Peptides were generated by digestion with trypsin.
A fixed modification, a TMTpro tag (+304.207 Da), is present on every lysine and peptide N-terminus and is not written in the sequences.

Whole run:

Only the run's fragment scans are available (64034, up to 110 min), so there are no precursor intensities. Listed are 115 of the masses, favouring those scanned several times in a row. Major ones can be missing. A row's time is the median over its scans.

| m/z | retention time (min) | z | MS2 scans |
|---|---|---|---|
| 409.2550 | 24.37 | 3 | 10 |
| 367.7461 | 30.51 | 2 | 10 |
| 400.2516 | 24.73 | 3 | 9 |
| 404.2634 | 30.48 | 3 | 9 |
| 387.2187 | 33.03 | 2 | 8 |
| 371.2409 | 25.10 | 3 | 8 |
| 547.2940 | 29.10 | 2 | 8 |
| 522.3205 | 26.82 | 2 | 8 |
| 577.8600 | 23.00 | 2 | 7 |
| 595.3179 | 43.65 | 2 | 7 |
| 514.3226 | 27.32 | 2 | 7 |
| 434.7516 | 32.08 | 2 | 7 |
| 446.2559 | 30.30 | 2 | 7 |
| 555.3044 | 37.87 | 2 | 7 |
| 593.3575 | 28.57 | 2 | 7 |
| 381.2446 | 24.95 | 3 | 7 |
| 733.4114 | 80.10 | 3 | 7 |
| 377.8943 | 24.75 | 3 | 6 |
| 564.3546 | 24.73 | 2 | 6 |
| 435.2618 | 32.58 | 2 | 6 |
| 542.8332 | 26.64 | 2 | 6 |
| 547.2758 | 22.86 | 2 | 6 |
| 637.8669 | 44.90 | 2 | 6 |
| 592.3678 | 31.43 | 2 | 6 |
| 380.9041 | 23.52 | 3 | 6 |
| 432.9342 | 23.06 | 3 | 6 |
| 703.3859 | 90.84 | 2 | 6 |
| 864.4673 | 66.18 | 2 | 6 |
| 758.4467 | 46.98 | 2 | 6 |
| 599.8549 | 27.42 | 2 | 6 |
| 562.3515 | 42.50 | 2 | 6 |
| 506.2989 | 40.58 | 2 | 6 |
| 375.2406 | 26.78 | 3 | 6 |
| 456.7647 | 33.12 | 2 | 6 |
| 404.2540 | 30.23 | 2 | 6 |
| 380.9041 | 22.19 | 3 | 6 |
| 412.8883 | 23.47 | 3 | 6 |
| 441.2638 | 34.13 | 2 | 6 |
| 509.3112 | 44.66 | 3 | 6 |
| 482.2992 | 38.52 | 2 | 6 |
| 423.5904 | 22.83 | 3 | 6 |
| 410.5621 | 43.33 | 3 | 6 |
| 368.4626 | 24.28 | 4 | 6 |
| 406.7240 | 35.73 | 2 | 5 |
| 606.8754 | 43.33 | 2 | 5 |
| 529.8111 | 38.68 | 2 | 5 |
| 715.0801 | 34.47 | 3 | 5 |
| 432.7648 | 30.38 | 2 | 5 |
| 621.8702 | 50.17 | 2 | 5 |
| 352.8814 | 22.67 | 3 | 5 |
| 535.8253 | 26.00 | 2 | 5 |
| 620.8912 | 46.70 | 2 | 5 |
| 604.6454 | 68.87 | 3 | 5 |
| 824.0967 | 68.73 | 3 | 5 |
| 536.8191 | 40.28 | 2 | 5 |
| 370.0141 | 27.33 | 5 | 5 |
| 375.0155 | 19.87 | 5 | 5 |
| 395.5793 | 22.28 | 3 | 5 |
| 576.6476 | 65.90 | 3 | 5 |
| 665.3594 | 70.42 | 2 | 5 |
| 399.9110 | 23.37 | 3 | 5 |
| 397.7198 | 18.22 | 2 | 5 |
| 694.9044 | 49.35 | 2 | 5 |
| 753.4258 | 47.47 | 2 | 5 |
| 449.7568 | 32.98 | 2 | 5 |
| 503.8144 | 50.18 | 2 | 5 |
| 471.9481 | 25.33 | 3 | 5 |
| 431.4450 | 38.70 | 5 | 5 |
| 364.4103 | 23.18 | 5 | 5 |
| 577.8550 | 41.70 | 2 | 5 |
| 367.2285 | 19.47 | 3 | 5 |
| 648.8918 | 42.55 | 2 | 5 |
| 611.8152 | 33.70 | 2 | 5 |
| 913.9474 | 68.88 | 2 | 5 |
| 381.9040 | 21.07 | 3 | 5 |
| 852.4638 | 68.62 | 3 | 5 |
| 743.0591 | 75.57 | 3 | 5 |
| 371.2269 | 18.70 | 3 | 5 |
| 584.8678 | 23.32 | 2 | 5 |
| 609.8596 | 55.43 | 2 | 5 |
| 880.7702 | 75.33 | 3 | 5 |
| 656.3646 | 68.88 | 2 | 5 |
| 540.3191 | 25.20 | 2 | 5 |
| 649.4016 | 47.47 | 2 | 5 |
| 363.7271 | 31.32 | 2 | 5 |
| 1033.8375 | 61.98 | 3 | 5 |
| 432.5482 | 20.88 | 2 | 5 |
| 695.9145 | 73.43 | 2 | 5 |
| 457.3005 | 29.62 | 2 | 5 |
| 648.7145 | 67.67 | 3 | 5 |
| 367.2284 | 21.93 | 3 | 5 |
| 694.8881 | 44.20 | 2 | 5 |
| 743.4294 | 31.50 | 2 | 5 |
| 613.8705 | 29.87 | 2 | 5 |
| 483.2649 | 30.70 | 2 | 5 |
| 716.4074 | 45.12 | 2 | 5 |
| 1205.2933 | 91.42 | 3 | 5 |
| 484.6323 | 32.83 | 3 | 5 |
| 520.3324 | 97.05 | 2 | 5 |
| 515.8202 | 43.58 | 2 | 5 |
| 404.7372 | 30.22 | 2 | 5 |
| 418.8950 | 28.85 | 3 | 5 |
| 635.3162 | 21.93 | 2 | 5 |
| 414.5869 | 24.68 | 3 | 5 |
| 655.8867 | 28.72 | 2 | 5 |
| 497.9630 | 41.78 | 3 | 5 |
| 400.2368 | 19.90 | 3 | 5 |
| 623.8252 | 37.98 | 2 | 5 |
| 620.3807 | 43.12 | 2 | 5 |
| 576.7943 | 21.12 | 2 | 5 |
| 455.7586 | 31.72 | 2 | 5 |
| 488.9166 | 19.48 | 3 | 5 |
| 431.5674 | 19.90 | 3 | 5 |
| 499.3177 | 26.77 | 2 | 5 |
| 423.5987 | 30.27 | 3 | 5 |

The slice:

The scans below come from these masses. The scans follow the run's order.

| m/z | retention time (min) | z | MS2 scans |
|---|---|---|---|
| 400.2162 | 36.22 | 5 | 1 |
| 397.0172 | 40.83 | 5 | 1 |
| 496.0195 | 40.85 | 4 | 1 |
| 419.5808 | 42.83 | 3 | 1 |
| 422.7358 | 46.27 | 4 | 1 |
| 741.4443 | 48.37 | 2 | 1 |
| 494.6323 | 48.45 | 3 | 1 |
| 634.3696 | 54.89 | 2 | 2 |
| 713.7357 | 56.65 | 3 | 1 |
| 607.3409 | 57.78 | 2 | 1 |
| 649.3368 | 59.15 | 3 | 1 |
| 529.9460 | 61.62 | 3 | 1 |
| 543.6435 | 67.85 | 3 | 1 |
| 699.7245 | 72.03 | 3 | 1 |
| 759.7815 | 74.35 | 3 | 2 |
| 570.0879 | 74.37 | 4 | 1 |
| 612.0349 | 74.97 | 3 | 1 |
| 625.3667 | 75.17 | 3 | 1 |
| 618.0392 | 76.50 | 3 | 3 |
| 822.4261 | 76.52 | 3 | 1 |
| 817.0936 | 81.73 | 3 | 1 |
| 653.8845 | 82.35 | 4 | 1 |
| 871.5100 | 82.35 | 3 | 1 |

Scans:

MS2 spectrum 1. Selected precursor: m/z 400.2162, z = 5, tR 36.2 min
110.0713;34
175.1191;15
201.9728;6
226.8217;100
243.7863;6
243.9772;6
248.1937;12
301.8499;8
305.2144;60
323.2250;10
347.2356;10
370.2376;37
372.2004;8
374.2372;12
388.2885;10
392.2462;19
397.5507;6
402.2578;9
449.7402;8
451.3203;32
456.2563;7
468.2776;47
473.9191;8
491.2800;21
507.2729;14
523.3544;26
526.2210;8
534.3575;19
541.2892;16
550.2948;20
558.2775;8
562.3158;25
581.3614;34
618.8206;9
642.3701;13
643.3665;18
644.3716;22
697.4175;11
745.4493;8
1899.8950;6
Peak labels: 451.3203 (y1), 449.7402 (y4^2+), 473.9191 (y8^3+), 392.2462 (b1), 507.2729 (b2), 550.2948 (b7^2+), 618.8206 (b8^2+), 534.3575 (y2-64), 697.4175 (y3-64), 541.2892 (b7-18^2+), 456.2563 (int(DALR)), 110.0713 (Imm-H), 305.2144 (intact tag)
Candidate: SDALRDHHYM(+15.99)K
ID confidence: 0.99

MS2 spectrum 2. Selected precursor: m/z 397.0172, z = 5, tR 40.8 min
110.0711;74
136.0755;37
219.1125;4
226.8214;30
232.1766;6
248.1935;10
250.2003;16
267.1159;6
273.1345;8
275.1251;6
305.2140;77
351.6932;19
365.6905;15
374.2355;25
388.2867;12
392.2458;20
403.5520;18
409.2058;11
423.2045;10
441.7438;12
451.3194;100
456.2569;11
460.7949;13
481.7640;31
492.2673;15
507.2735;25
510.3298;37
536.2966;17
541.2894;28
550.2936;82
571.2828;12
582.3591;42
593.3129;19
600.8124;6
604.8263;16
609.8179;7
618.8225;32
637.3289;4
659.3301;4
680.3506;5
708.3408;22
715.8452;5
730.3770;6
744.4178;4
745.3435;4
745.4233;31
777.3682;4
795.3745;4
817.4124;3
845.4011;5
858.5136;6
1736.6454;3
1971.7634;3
Against scan 1, the neutral mass is about 16.00 Da lighter. Recurring here: that scan's b1, b2, b7^2+, b8^2+ and y1. Shifted by that mass, divided by the ion's charge: scan 1's y4^2+ to 441.7438.
Peak labels: 451.3194 (y1), 582.3591 (y2), 745.4233 (y3), 441.7438 (y4^2+), 492.2673 (y9^3+), 392.2458 (b1), 507.2735 (b2), 481.7640 (b6^2+), 550.2936 (b7^2+), 618.8225 (b8^2+), 637.3289 (y7-17^2+), 541.2894 (b7-18^2+), 609.8179 (b8-18^2+), 275.1251 (int(HH)), 456.2569 (int(DALR)), 110.0711 (Imm-H), 136.0755 (Imm-Y), 305.2140 (intact tag)
Candidate: SDALRDHHYMK
ID confidence: 0.99

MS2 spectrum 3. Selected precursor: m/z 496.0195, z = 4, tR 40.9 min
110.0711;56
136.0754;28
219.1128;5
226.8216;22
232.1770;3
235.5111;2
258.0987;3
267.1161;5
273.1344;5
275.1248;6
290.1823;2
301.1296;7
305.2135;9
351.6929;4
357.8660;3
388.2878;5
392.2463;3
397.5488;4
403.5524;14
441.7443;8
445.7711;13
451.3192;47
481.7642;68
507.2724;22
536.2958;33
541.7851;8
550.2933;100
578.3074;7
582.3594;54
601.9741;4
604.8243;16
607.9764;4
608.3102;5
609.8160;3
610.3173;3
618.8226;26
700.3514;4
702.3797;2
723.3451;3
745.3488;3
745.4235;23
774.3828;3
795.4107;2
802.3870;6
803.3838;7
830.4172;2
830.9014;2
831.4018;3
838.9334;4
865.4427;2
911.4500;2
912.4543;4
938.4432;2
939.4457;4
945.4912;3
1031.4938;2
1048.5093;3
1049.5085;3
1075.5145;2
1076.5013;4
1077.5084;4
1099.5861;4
The same neutral mass as scan 2, in a different charge state and at about the same time. The peaks in common include scan 2's b2, b6^2+, b7^2+, b8^2+, y1, y2, y3 and y4^2+.
Peak labels: 451.3192 (y1), 582.3594 (y2), 745.4235 (y3), 441.7443 (y4^2+), 702.3797 (y8^2+), 351.6929 (y8^4+), 795.4107 (y10^2+), 392.2463 (b1), 507.2724 (b2), 578.3074 (b3), 481.7642 (b6^2+), 1099.5861 (b7), 550.2933 (b7^2+), 618.8226 (b8^2+), 700.3514 (b9^2+), 945.4912 (b6-17), 541.7851 (b7-17^2+), 609.8160 (b8-18^2+), 273.1344 (int(HY-28)), 275.1248 (int(HH)), 301.1296 (int(HY)), 110.0711 (Imm-H), 136.0754 (Imm-Y), 305.2135 (intact tag), 610.3173 (b8-18^2+ isotope)
Candidate: SDALRDHHYMK
ID confidence: 0.99

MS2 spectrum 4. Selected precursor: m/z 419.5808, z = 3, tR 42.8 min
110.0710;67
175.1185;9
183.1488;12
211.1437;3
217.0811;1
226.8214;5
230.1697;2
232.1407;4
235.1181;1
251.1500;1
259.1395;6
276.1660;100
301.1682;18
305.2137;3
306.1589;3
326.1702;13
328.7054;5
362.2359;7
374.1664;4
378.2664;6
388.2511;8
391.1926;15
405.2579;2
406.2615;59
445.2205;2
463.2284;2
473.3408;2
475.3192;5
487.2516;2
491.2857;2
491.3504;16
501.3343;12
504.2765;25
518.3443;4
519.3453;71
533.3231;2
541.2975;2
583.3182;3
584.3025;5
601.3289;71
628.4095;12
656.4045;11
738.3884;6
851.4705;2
Peak labels: 175.1185 (y1), 276.1660 (y2), 391.1926 (y3), 504.2765 (y4), 601.3289 (y5), 301.1682 (y5^2+), 738.3884 (y6), 851.4705 (y7), 406.2615 (b1), 519.3453 (b2), 656.4045 (b3), 328.7054 (b3^2+), 491.2857 (b6^2+), 259.1395 (y2-17), 374.1664 (y3-17), 487.2516 (y4-17), 583.3182 (y5-18), 584.3025 (y5-17), 501.3343 (b2-18), 378.2664 (a1), 491.3504 (a2), 628.4095 (a3), 183.1488 (int(PL-28)), 211.1437 (int(PL)), 217.0811 (int(DT)), 235.1181 (int(HP)), 251.1500 (int(LH)), 326.1702 (int(PLD)), 463.2284 (int(HPLD)), 110.0710 (Imm-H), 305.2137 (intact tag)
Candidate: TLHPLDTR
ID confidence: 0.99

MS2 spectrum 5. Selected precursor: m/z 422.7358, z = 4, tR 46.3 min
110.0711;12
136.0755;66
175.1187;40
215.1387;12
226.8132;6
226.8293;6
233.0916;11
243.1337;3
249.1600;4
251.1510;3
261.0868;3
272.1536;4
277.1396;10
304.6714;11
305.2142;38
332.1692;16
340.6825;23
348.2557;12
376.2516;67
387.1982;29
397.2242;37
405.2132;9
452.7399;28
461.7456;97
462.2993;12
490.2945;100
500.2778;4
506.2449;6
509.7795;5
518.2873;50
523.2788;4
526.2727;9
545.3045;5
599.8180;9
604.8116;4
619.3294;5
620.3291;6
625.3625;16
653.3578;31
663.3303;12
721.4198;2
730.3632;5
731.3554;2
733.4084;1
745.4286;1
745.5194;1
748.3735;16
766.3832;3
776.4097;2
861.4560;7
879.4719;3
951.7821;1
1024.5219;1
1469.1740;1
Peak labels: 175.1187 (y1), 387.1982 (y3), 272.1536 (y4^2+), 340.6825 (y5^2+), 397.2242 (y6^2+), 461.7456 (y7^2+), 518.2873 (y8^2+), 599.8180 (y9^2+), 376.2516 (b1), 490.2945 (b2), 653.3578 (b3), 526.2727 (y4-17), 663.3303 (y5-17), 332.1692 (y5-17^2+), 776.4097 (y6-17), 452.7399 (y7-18^2+), 509.7795 (y8-17^2+), 348.2557 (a1), 462.2993 (a2), 625.3625 (a3), 215.1387 (int(LE-28)), 243.1337 (int(LE)), 251.1510 (int(IH)), 506.2449 (int(HRPD)), 110.0711 (Imm-H), 136.0755 (Imm-Y), 305.2142 (intact tag)
Candidate: ANYLEIHRPDR
ID confidence: 0.99

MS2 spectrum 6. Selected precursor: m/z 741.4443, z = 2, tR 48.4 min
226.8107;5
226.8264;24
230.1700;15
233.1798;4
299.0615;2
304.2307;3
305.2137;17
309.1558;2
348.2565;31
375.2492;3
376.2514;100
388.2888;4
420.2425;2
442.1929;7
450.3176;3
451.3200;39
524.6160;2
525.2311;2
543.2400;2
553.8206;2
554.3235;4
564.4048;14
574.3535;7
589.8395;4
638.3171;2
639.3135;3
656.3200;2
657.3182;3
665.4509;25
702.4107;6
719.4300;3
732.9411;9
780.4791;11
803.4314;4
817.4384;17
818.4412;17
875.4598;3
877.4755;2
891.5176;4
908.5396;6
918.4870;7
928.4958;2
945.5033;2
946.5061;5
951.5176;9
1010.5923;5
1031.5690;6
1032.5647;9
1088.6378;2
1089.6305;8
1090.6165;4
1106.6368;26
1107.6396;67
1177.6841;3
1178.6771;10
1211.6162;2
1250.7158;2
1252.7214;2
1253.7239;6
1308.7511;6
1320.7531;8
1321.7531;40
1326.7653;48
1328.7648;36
Peak labels: 451.3200 (y1), 564.4048 (y2), 665.4509 (y3), 780.4791 (y4), 908.5396 (y5), 1106.6368 (y7), 553.8206 (y7^2+), 376.2514 (b1), 574.3535 (b3), 702.4107 (b4), 817.4384 (b5), 918.4870 (b6), 1031.5690 (b7), 891.5176 (y5-17), 348.2565 (a1), 442.1929 (int(PTQD)), 543.2400 (int(PTQDT)), 305.2137 (intact tag), 818.4412 (b5 isotope)
Candidate: APTQDTLK
ID confidence: 0.99

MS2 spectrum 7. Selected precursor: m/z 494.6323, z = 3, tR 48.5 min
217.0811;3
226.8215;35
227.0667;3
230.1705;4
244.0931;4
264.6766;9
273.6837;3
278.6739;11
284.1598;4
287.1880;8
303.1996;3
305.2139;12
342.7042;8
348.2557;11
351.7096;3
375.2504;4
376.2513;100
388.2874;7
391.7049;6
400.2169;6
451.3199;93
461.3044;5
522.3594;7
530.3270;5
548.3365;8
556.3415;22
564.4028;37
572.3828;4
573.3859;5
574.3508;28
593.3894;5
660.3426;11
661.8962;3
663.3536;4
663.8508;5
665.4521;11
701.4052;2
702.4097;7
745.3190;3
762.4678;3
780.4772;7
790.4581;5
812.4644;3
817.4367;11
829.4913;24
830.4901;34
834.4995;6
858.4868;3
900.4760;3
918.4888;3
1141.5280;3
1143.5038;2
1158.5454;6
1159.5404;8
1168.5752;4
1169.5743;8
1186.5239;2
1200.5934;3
Same neutral mass as scan 6, at another charge and at about the same time. The peaks in common include scan 6's b3, b4, b5, b6, y1, y2, y3 and y4.
Peak labels: 451.3199 (y1), 564.4028 (y2), 665.4521 (y3), 780.4772 (y4), 376.2513 (b1), 574.3508 (b3), 702.4097 (b4), 817.4367 (b5), 918.4888 (b6), 762.4678 (y4-18), 556.3415 (b3-18), 900.4760 (b6-18), 348.2557 (a1), 217.0811 (int(DT)), 244.0931 (int(QD)), 305.2139 (intact tag)
Candidate: APTQDTLK
ID confidence: 0.99

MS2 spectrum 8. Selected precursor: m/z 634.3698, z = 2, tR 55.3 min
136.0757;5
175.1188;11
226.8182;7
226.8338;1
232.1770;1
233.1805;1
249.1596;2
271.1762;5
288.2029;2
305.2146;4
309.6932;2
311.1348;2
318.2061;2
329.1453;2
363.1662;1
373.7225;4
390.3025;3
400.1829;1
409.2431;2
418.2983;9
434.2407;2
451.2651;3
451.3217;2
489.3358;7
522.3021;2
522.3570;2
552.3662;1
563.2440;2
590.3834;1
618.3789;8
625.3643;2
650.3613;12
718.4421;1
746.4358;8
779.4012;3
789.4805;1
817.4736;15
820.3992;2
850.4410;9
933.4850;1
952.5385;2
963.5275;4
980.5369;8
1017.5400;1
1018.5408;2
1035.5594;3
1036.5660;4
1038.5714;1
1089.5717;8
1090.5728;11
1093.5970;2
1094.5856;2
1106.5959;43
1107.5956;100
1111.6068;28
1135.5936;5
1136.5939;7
Peak labels: 175.1188 (y1), 288.2029 (y2), 451.2651 (y3), 522.3021 (y4), 650.3613 (y5), 779.4012 (y6), 850.4410 (y7), 418.2983 (b1), 489.3358 (b2), 618.3789 (b3), 746.4358 (b4), 817.4736 (b5), 980.5369 (b6), 271.1762 (y2-17), 434.2407 (y3-17), 390.3025 (a1), 590.3834 (a3), 718.4421 (a4), 789.4805 (a5), 952.5385 (a6), 625.3643 (prec-18^2+), 311.1348 (int(AEQ-18)), 329.1453 (int(AEQ)), 363.1662 (int(QAY)), 400.1829 (int(AEQA)), 136.0757 (Imm-Y), 305.2146 (intact tag)
Candidate: LAEQAYIR
ID confidence: 0.99

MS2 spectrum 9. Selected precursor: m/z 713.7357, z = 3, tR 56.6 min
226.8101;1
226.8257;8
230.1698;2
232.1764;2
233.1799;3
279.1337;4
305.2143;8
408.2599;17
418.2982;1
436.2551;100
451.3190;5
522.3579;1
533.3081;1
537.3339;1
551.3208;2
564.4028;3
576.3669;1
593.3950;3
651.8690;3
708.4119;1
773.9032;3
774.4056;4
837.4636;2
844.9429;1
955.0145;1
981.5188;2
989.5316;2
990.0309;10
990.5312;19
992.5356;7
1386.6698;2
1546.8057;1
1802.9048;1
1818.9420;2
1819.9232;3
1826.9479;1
Peak labels: 451.3190 (y1), 522.3579 (y2), 593.3950 (y3), 708.4119 (y4), 837.4636 (y5), 418.2982 (b1), 576.3669 (b3), 537.3339 (b7^2+), 651.8690 (b9^2+), 1546.8057 (b11), 773.9032 (b11^2+), 844.9429 (b13^2+), 305.2143 (intact tag), 774.4056 (b11^2+ isotope)
Candidate: LTGIRVENDEDAAK
ID confidence: 0.90

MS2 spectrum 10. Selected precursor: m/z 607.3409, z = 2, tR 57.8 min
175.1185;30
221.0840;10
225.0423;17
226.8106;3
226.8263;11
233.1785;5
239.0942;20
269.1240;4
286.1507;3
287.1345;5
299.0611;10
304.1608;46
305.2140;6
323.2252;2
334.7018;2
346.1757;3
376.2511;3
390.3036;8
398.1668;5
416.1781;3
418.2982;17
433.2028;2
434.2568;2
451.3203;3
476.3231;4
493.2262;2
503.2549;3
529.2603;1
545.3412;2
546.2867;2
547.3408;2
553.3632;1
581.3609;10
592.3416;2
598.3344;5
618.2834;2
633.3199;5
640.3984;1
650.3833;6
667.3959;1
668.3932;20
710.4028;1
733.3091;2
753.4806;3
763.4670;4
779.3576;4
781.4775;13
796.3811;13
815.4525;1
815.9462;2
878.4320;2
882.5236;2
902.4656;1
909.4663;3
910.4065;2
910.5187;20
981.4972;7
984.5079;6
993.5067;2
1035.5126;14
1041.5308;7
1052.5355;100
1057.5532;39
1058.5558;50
Peak labels: 175.1185 (y1), 304.1608 (y2), 433.2028 (y3), 546.2867 (y4), 633.3199 (y5), 796.3811 (y6), 418.2982 (b1), 581.3609 (b2), 668.3932 (b3), 781.4775 (b4), 910.5187 (b5), 286.1507 (y2-18), 287.1345 (y2-17), 416.1781 (y3-17), 529.2603 (y4-17), 779.3576 (y6-17), 650.3833 (b3-18), 763.4670 (b4-18), 390.3036 (a1), 553.3632 (a2), 640.3984 (a3), 753.4806 (a4), 882.5236 (a5), 598.3344 (prec-18^2+), 493.2262 (int(YSLE)), 305.2140 (intact tag)
Candidate: IYSLEER
ID confidence: 0.90
Not ruled out: IYSIEER, probability 0.05

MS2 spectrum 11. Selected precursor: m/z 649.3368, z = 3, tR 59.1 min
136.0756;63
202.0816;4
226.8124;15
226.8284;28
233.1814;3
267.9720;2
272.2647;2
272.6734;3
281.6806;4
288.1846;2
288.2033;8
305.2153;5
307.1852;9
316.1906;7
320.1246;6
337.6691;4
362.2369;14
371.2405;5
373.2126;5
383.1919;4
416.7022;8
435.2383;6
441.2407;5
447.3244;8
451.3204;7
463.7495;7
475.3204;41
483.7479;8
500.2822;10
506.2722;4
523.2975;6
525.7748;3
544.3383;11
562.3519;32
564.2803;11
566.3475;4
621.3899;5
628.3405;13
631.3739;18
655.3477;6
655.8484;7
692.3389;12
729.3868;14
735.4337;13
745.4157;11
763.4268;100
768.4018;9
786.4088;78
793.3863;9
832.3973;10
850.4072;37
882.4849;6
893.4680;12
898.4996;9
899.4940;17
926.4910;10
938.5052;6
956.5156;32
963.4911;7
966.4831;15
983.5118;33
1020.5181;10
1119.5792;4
Peak labels: 288.2033 (y2), 435.2383 (y3), 564.2803 (y4), 692.3389 (y5), 793.3863 (y6), 850.4072 (y7), 963.4911 (y8), 1020.5181 (y9), 362.2369 (b1), 475.3204 (b2), 562.3519 (b3), 763.4268 (b5), 926.4910 (b6), 983.5118 (b7), 371.2405 (y3-64), 500.2822 (y4-64), 628.3405 (y5-64), 337.6691 (y5-18^2+), 729.3868 (y6-64), 786.4088 (y7-64), 832.3973 (y7-18), 416.7022 (y7-18^2+), 899.4940 (y8-64), 956.5156 (y9-64), 1119.5792 (y10-64), 544.3383 (b3-18), 631.3739 (b4-18), 745.4157 (b5-18), 966.4831 (b7-17), 447.3244 (a2), 735.4337 (a5), 898.4996 (a6), 202.0816 (int(SN)), 136.0756 (Imm-Y), 305.2153 (intact tag)
Candidate: GLSSNYGLGTQEM(+15.99)LR
ID confidence: 0.99

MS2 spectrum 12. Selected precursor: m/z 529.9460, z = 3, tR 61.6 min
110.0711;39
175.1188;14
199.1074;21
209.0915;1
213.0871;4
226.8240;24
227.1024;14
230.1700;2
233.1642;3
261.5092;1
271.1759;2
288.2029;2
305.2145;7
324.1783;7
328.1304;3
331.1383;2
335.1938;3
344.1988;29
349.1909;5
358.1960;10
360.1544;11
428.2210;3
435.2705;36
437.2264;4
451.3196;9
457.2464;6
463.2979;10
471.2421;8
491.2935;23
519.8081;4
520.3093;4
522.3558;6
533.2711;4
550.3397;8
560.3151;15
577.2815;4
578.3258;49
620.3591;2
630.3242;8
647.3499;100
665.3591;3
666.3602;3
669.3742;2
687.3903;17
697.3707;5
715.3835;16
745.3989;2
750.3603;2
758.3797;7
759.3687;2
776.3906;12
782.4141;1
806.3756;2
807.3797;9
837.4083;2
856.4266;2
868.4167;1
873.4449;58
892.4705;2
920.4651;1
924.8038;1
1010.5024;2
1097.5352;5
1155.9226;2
Peak labels: 175.1188 (y1), 288.2029 (y2), 435.2705 (y3), 647.3499 (y5), 324.1783 (y5^2+), 776.3906 (y6), 873.4449 (y7), 437.2264 (y7^2+), 1010.5024 (y8), 1097.5352 (y9), 491.2935 (b1), 578.3258 (b2), 715.3835 (b3), 358.1960 (b3^2+), 471.2421 (b5^2+), 577.2815 (b7^2+), 271.1759 (y2-17), 533.2711 (y4-17), 630.3242 (y5-17), 758.3797 (y6-18), 759.3687 (y6-17), 856.4266 (y7-17), 428.2210 (y7-18^2+), 560.3151 (b2-18), 697.3707 (b3-18), 349.1909 (b3-18^2+), 463.2979 (a1), 687.3903 (a3), 199.1074 (int(PE-28)), 209.0915 (int(PE-18)), 213.0871 (int(PD)), 227.1024 (int(PE)), 360.1544 (int(PDF)), 110.0711 (Imm-H), 305.2145 (intact tag)
Candidate: WSHPEPDFIR
ID confidence: 0.99

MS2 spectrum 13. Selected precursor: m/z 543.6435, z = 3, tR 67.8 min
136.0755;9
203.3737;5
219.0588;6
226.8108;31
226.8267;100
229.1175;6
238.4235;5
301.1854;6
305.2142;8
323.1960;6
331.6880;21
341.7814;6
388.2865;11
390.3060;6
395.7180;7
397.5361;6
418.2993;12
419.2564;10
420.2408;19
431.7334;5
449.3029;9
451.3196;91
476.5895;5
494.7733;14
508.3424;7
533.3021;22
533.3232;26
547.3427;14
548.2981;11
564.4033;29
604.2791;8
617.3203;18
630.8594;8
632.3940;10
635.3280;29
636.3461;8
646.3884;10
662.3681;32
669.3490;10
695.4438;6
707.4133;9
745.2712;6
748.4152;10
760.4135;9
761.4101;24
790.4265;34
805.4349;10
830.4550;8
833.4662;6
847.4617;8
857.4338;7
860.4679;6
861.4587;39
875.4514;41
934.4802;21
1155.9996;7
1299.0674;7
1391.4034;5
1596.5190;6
Peak labels: 451.3196 (y1), 564.4033 (y2), 695.4438 (y3), 420.2408 (b1), 548.2981 (b3), 635.3280 (b4), 748.4152 (b5), 805.4349 (b6), 934.4802 (b7), 617.3203 (b4-18), 305.2142 (intact tag)
Candidate: N(+0.98)GASLGEMIK
ID confidence: 0.98

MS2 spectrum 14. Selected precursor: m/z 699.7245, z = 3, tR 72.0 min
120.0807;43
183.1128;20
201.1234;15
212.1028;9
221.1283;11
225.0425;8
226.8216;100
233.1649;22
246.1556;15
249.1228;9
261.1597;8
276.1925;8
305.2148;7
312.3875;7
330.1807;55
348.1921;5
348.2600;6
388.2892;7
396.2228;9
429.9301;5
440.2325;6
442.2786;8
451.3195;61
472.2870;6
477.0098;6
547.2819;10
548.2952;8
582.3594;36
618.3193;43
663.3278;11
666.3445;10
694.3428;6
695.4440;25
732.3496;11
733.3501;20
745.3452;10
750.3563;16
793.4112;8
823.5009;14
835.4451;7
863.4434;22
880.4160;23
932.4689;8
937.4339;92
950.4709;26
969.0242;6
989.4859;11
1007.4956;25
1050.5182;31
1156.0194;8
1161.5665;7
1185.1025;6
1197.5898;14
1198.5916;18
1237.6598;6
Peak labels: 451.3195 (y1), 582.3594 (y2), 695.4440 (y3), 823.5009 (y4), 548.2952 (b2), 663.3278 (b3), 750.3563 (b4), 863.4434 (b5), 950.4709 (b6), 1007.4956 (b7), 1161.5665 (b9), 732.3496 (b4-18), 932.4689 (b6-18), 989.4859 (b7-18), 835.4451 (a5), 212.1028 (int(GPG)), 396.2228 (int(PGIQ)), 305.2148 (intact tag)
Candidate: NEDSISGPGIQLMK
ID confidence: 0.99

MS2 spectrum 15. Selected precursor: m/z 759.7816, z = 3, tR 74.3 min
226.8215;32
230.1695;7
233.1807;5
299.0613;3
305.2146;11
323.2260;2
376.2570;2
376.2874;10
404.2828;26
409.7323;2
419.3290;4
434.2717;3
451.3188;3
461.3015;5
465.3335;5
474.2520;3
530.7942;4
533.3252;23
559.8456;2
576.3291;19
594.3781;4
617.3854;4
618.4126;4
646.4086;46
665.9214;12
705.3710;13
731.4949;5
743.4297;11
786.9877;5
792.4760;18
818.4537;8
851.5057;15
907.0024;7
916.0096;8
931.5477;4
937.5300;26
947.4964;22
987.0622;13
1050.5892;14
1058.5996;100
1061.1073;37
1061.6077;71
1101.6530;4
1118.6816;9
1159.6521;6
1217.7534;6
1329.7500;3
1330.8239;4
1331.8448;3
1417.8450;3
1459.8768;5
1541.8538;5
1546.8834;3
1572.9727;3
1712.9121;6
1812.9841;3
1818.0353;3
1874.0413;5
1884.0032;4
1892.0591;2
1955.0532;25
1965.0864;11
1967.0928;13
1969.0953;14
Peak labels: 451.3188 (y1), 1217.7534 (y8), 1330.8239 (y9), 665.9214 (y9^2+), 1459.8768 (y10), 1572.9727 (y11), 786.9877 (y11^2+), 851.5057 (y12^2+), 1874.0413 (y14), 937.5300 (y14^2+), 404.2828 (b1), 461.3015 (b2), 576.3291 (b3), 705.3710 (b4), 818.4537 (b5), 947.4964 (b6), 376.2874 (a1), 305.2146 (intact tag)
Candidate: VGDEIEIIGIRPTQ(+0.98)K
ID confidence: 0.90

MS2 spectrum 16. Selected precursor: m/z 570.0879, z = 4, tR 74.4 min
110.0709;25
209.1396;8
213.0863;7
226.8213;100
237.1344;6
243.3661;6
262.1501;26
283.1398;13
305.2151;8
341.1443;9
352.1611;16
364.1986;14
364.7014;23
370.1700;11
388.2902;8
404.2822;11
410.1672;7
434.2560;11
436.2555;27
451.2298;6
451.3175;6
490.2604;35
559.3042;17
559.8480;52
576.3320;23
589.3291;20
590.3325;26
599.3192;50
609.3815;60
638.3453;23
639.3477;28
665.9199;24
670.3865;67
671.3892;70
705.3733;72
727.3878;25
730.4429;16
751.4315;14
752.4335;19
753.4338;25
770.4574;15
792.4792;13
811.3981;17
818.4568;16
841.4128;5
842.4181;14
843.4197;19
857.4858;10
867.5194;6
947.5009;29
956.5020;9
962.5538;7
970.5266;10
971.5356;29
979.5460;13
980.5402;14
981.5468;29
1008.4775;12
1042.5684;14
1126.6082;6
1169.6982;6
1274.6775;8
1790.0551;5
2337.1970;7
Same neutral mass as scan 15, in a different charge state and at about the same time. Recurring here: that scan's b1, b3, b4, b5, b6, y1 and y9^2+.
Peak labels: 451.3175 (y1), 609.3815 (y8^2+), 665.9199 (y9^2+), 730.4429 (y10^2+), 404.2822 (b1), 576.3320 (b3), 705.3733 (b4), 818.4568 (b5), 947.5009 (b6), 1042.5684 (b7-18), 305.2151 (intact tag)
Candidate: VGDEIEIIGIRPTQ(+0.98)K
ID confidence: 0.90

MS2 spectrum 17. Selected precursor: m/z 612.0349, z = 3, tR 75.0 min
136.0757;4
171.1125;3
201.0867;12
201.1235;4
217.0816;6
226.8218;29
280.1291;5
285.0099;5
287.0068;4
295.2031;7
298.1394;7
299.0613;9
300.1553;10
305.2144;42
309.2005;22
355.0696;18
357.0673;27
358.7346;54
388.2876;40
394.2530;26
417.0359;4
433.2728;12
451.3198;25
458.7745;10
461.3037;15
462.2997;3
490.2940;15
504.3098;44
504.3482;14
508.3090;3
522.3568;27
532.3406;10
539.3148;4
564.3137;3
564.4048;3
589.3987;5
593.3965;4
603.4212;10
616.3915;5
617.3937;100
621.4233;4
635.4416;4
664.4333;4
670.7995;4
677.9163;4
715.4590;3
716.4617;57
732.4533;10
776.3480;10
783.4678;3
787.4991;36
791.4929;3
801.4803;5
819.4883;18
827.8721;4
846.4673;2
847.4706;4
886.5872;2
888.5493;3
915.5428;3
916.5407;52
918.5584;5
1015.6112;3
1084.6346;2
Peak labels: 451.3198 (y1), 522.3568 (y2), 621.4233 (y3), 732.4533 (y4), 819.4883 (y5), 918.5584 (y6), 433.2728 (b1), 504.3098 (b2), 617.3937 (b3), 716.4617 (b4), 787.4991 (b5), 916.5407 (b6), 1015.6112 (b7), 504.3482 (y2-18), 801.4803 (y5-18), 1084.6346 (b8-18), 589.3987 (a3), 888.5493 (a6), 171.1125 (int(VA)), 201.0867 (int(AE)), 280.1291 (int(VSE(-18.01)-18)), 298.1394 (int(VSE(-18.01))), 300.1553 (int(VAE)), 305.2144 (intact tag)
Candidate: QAIVAEVSE(-18.01)VAK
ID confidence: 0.50
Not ruled out: QAIVAEVS(-18.01)EVAK, probability 0.40

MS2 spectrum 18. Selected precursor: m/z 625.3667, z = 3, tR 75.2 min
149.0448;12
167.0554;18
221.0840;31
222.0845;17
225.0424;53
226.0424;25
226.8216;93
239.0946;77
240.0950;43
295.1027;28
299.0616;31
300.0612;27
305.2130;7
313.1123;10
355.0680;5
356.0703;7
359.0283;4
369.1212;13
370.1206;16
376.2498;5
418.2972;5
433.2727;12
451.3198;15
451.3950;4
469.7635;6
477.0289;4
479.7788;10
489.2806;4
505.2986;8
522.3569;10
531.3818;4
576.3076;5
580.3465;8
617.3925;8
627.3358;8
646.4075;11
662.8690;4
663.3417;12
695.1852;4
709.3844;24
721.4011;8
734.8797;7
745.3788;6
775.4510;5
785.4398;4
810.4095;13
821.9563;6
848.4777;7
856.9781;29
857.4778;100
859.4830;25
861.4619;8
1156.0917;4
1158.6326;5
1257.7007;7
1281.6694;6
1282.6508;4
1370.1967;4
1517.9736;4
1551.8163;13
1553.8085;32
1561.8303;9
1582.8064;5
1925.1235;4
Peak labels: 451.3198 (y1), 522.3569 (y2), 859.4830 (y5), 479.7788 (y6^2+), 1158.6326 (y8), 1257.7007 (y9), 433.2727 (b1), 617.3925 (b3), 305.2130 (intact tag)
Candidate: QAIVAEVSEVAK with a sodium ion in place of a proton (+21.982 Da) (unlocalised)
ID confidence: 0.40
Not ruled out: something unlisted, probability 0.60

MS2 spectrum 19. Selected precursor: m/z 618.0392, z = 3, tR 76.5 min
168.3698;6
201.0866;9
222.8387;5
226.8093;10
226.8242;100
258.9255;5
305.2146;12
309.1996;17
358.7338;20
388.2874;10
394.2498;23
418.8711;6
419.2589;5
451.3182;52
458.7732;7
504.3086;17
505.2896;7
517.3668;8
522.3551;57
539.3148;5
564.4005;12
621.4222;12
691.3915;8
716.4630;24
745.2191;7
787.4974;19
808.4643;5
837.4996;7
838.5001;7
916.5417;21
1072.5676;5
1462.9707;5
Peak labels: 451.3182 (y1), 522.3551 (y2), 621.4222 (y3), 837.4996 (y5), 419.2589 (y5^2+), 504.3086 (b2), 716.4630 (b4), 787.4974 (b5), 916.5417 (b6), 201.0866 (int(AE)), 305.2146 (intact tag), 838.5001 (y5 isotope)
Candidate: QAIVAEVSEVAK
ID confidence: 0.99

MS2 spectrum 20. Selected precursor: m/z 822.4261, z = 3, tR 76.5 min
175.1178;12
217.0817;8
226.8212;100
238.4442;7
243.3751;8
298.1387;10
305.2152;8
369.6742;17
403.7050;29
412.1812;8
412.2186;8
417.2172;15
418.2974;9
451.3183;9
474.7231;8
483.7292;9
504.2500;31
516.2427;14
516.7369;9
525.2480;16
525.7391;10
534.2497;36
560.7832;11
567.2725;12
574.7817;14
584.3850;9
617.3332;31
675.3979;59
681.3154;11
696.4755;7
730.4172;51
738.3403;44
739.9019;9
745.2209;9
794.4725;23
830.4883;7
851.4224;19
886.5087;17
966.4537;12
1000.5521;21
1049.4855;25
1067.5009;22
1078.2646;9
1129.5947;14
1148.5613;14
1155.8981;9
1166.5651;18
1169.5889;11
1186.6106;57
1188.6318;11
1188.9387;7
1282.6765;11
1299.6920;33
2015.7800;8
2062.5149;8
Peak labels: 175.1178 (y1), 417.2172 (y4), 504.2500 (y5), 617.3332 (y6), 730.4172 (y7), 886.5087 (y9), 1000.5521 (y10), 1129.5947 (y11), 1186.6106 (y12), 1299.6920 (y13), 567.2725 (b2), 681.3154 (b3), 738.3403 (b4), 851.4224 (b5), 966.4537 (b6), 1067.5009 (b7), 1166.5651 (b8), 1169.5889 (y12-17), 1282.6765 (y13-17), 1049.4855 (b7-18), 1148.5613 (b8-18), 217.0817 (int(DT)), 305.2152 (intact tag)
Candidate: M(+15.99)DNGLDTVIGENGVLLSGGQR
ID confidence: 0.99

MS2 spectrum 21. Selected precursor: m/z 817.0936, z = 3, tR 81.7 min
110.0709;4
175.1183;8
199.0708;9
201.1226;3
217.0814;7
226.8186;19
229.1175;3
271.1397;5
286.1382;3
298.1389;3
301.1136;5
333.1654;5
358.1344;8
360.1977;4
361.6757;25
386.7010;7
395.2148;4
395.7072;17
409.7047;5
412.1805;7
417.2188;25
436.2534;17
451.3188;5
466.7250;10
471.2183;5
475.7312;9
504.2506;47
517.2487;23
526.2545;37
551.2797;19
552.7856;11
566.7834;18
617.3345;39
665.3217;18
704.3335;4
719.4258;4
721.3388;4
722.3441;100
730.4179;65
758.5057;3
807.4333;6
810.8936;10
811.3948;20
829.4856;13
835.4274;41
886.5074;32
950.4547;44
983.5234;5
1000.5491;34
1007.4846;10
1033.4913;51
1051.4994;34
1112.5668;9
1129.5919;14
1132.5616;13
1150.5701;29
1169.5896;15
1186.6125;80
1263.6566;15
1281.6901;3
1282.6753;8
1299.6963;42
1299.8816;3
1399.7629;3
Compared with scan 20, this peptide measures about 16.00 Da lighter. The peaks in common include scan 20's y5, y6, y7, y9, y10, y11, y12 and y13. Moved by the same mass: that scan's b2 to 551.2797, b3 to 665.3217, b4 to 722.3441, b5 to 835.4274, b6 to 950.4547.
Peak labels: 175.1183 (y1), 360.1977 (y3), 417.2188 (y4), 504.2506 (y5), 617.3345 (y6), 730.4179 (y7), 829.4856 (y8), 886.5074 (y9), 1000.5491 (y10), 1129.5919 (y11), 1186.6125 (y12), 1299.6963 (y13), 436.2534 (b1), 551.2797 (b2), 665.3217 (b3), 722.3441 (b4), 835.4274 (b5), 950.4547 (b6), 1051.4994 (b7), 1150.5701 (b8), 1263.6566 (b9), 983.5234 (y10-17), 1112.5668 (y11-17), 1169.5896 (y12-17), 1281.6901 (y13-18), 1282.6753 (y13-17), 704.3335 (b4-18), 1033.4913 (b7-18), 1132.5616 (b8-18), 807.4333 (a5), 199.0708 (int(DT-18)), 201.1226 (int(TV)), 217.0814 (int(DT)), 229.1175 (int(LD)), 271.1397 (int(NGV)), 286.1382 (int(GLD)), 301.1136 (int(GEN)), 358.1344 (int(GENG))
Candidate: MDNGLDTVIGENGVLLSGGQR
ID confidence: 0.99

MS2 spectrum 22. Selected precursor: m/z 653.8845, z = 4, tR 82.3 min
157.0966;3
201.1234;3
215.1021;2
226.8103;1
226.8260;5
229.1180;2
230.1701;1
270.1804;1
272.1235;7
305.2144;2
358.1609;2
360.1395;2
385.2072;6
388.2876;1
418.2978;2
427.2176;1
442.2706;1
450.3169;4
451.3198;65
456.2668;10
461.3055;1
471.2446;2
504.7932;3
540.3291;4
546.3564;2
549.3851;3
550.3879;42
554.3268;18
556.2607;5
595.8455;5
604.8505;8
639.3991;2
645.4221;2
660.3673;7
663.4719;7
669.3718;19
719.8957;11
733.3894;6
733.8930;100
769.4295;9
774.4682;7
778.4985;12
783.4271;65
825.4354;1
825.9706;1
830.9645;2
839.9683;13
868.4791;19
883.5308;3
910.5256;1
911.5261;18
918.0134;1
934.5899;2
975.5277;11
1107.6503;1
Peak labels: 451.3198 (y1), 550.3879 (y2), 663.4719 (y3), 778.4985 (y4), 934.5899 (y6), 418.2978 (b1), 546.3564 (b2), 645.4221 (b3), 774.4682 (b4), 911.5261 (b5), 456.2668 (b5^2+), 504.7932 (b6^2+), 1107.6503 (b7), 554.3268 (b7^2+), 604.8505 (b8^2+), 669.3718 (b9^2+), 733.8930 (b10^2+), 783.4271 (b11^2+), 839.9683 (b12^2+), 868.4791 (b13^2+), 918.0134 (b14^2+), 975.5277 (b15^2+), 595.8455 (b8-18^2+), 660.3673 (b9-18^2+), 830.9645 (b12-18^2+), 883.5308 (a5), 157.0966 (int(GV)), 201.1234 (int(VT)), 215.1021 (int(VD)), 229.1180 (int(VE)), 270.1804 (int(VLG)), 272.1235 (int(GVD)), 358.1609 (int(EEV)), 360.1395 (int(TEE)), 385.2072 (int(LGVD)), 427.2176 (int(PVTE)), 471.2446 (int(EEVL)), 556.2607 (int(PVTEE)), 305.2144 (intact tag)
Candidate: LQVEHPVTEEVLGVDLVK
ID confidence: 0.99

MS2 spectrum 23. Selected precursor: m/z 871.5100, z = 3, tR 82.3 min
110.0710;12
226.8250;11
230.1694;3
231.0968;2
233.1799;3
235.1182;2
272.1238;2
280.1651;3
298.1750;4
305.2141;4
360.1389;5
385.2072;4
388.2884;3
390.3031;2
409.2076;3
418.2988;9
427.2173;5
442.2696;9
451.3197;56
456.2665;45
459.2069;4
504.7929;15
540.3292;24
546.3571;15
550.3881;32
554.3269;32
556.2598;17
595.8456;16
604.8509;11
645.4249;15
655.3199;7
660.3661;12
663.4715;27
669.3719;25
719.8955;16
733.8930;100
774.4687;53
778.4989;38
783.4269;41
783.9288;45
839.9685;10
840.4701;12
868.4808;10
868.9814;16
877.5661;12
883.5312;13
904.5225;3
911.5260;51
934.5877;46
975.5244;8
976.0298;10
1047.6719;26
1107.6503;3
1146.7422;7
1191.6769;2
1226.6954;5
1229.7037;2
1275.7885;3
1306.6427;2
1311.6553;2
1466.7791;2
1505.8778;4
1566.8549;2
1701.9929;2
The same neutral mass as scan 22, in a different charge state and at about the same time. Recurring here: that scan's b12^2+, b13^2+, b15^2+, y1, y2, y3, y4 and y6.
Peak labels: 451.3197 (y1), 550.3881 (y2), 663.4715 (y3), 778.4989 (y4), 877.5661 (y5), 934.5877 (y6), 1047.6719 (y7), 1146.7422 (y8), 1275.7885 (y9), 1505.8778 (y11), 1701.9929 (y13), 418.2988 (b1), 546.3571 (b2), 645.4249 (b3), 774.4687 (b4), 911.5260 (b5), 456.2665 (b5^2+), 504.7929 (b6^2+), 1107.6503 (b7), 554.3269 (b7^2+), 604.8509 (b8^2+), 669.3719 (b9^2+), 1466.7791 (b10), 733.8930 (b10^2+), 783.4269 (b11^2+), 839.9685 (b12^2+), 868.4808 (b13^2+), 975.5244 (b15^2+), 976.0298 (y15-17^2+), 1191.6769 (b8-17), 595.8456 (b8-18^2+), 660.3661 (b9-18^2+), 390.3031 (a1), 883.5312 (a5), 231.0968 (int(TE)), 235.1182 (int(HP)), 272.1238 (int(GVD)), 280.1651 (int(PVT-18)), 298.1750 (int(PVT)), 360.1389 (int(TEE)), 385.2072 (int(LGVD)), 427.2173 (int(PVTE)), 459.2069 (int(VTEE)), 556.2598 (int(PVTEE)), 110.0710 (Imm-H), 305.2141 (intact tag), 783.9288 (b11^2+ isotope), 840.4701 (b12^2+ isotope), 868.9814 (b13^2+ isotope)
Candidate: LQVEHPVTEEVLGVDLVK
ID confidence: 0.99

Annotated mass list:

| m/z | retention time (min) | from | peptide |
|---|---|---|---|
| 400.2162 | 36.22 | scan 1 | SDALRDHHYM(+15.99)K |
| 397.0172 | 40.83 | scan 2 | SDALRDHHYMK |
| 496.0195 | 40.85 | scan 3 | SDALRDHHYMK |
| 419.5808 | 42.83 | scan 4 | TLHPLDTR |
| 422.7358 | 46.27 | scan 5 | ANYLEIHRPDR |
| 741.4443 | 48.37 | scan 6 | APTQDTLK |
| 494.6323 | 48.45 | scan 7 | APTQDTLK |
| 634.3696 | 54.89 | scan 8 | LAEQAYIR |
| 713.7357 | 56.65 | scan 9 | LTGIRVENDEDAAK |
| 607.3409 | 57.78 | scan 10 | IYSLEER |
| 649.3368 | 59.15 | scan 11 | GLSSNYGLGTQEM(+15.99)LR |
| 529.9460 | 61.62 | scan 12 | WSHPEPDFIR |
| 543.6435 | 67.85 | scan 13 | N(+0.98)GASLGEMIK |
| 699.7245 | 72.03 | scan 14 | NEDSISGPGIQLMK |
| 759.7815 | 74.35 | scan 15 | VGDEIEIIGIRPTQ(+0.98)K |
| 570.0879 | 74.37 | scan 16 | VGDEIEIIGIRPTQ(+0.98)K |
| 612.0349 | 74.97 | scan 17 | QAIVAEVSE(-18.01)VAK (site uncertain) |
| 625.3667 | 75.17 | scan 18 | QAIVAEVSEVAK + a sodium ion in place of a proton (+21.982 Da) (site open) (only a guess) |
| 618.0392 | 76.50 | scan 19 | QAIVAEVSEVAK |
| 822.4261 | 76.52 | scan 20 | M(+15.99)DNGLDTVIGENGVLLSGGQR |
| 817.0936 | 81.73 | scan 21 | MDNGLDTVIGENGVLLSGGQR |
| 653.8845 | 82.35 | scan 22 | LQVEHPVTEEVLGVDLVK |
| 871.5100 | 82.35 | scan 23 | LQVEHPVTEEVLGVDLVK |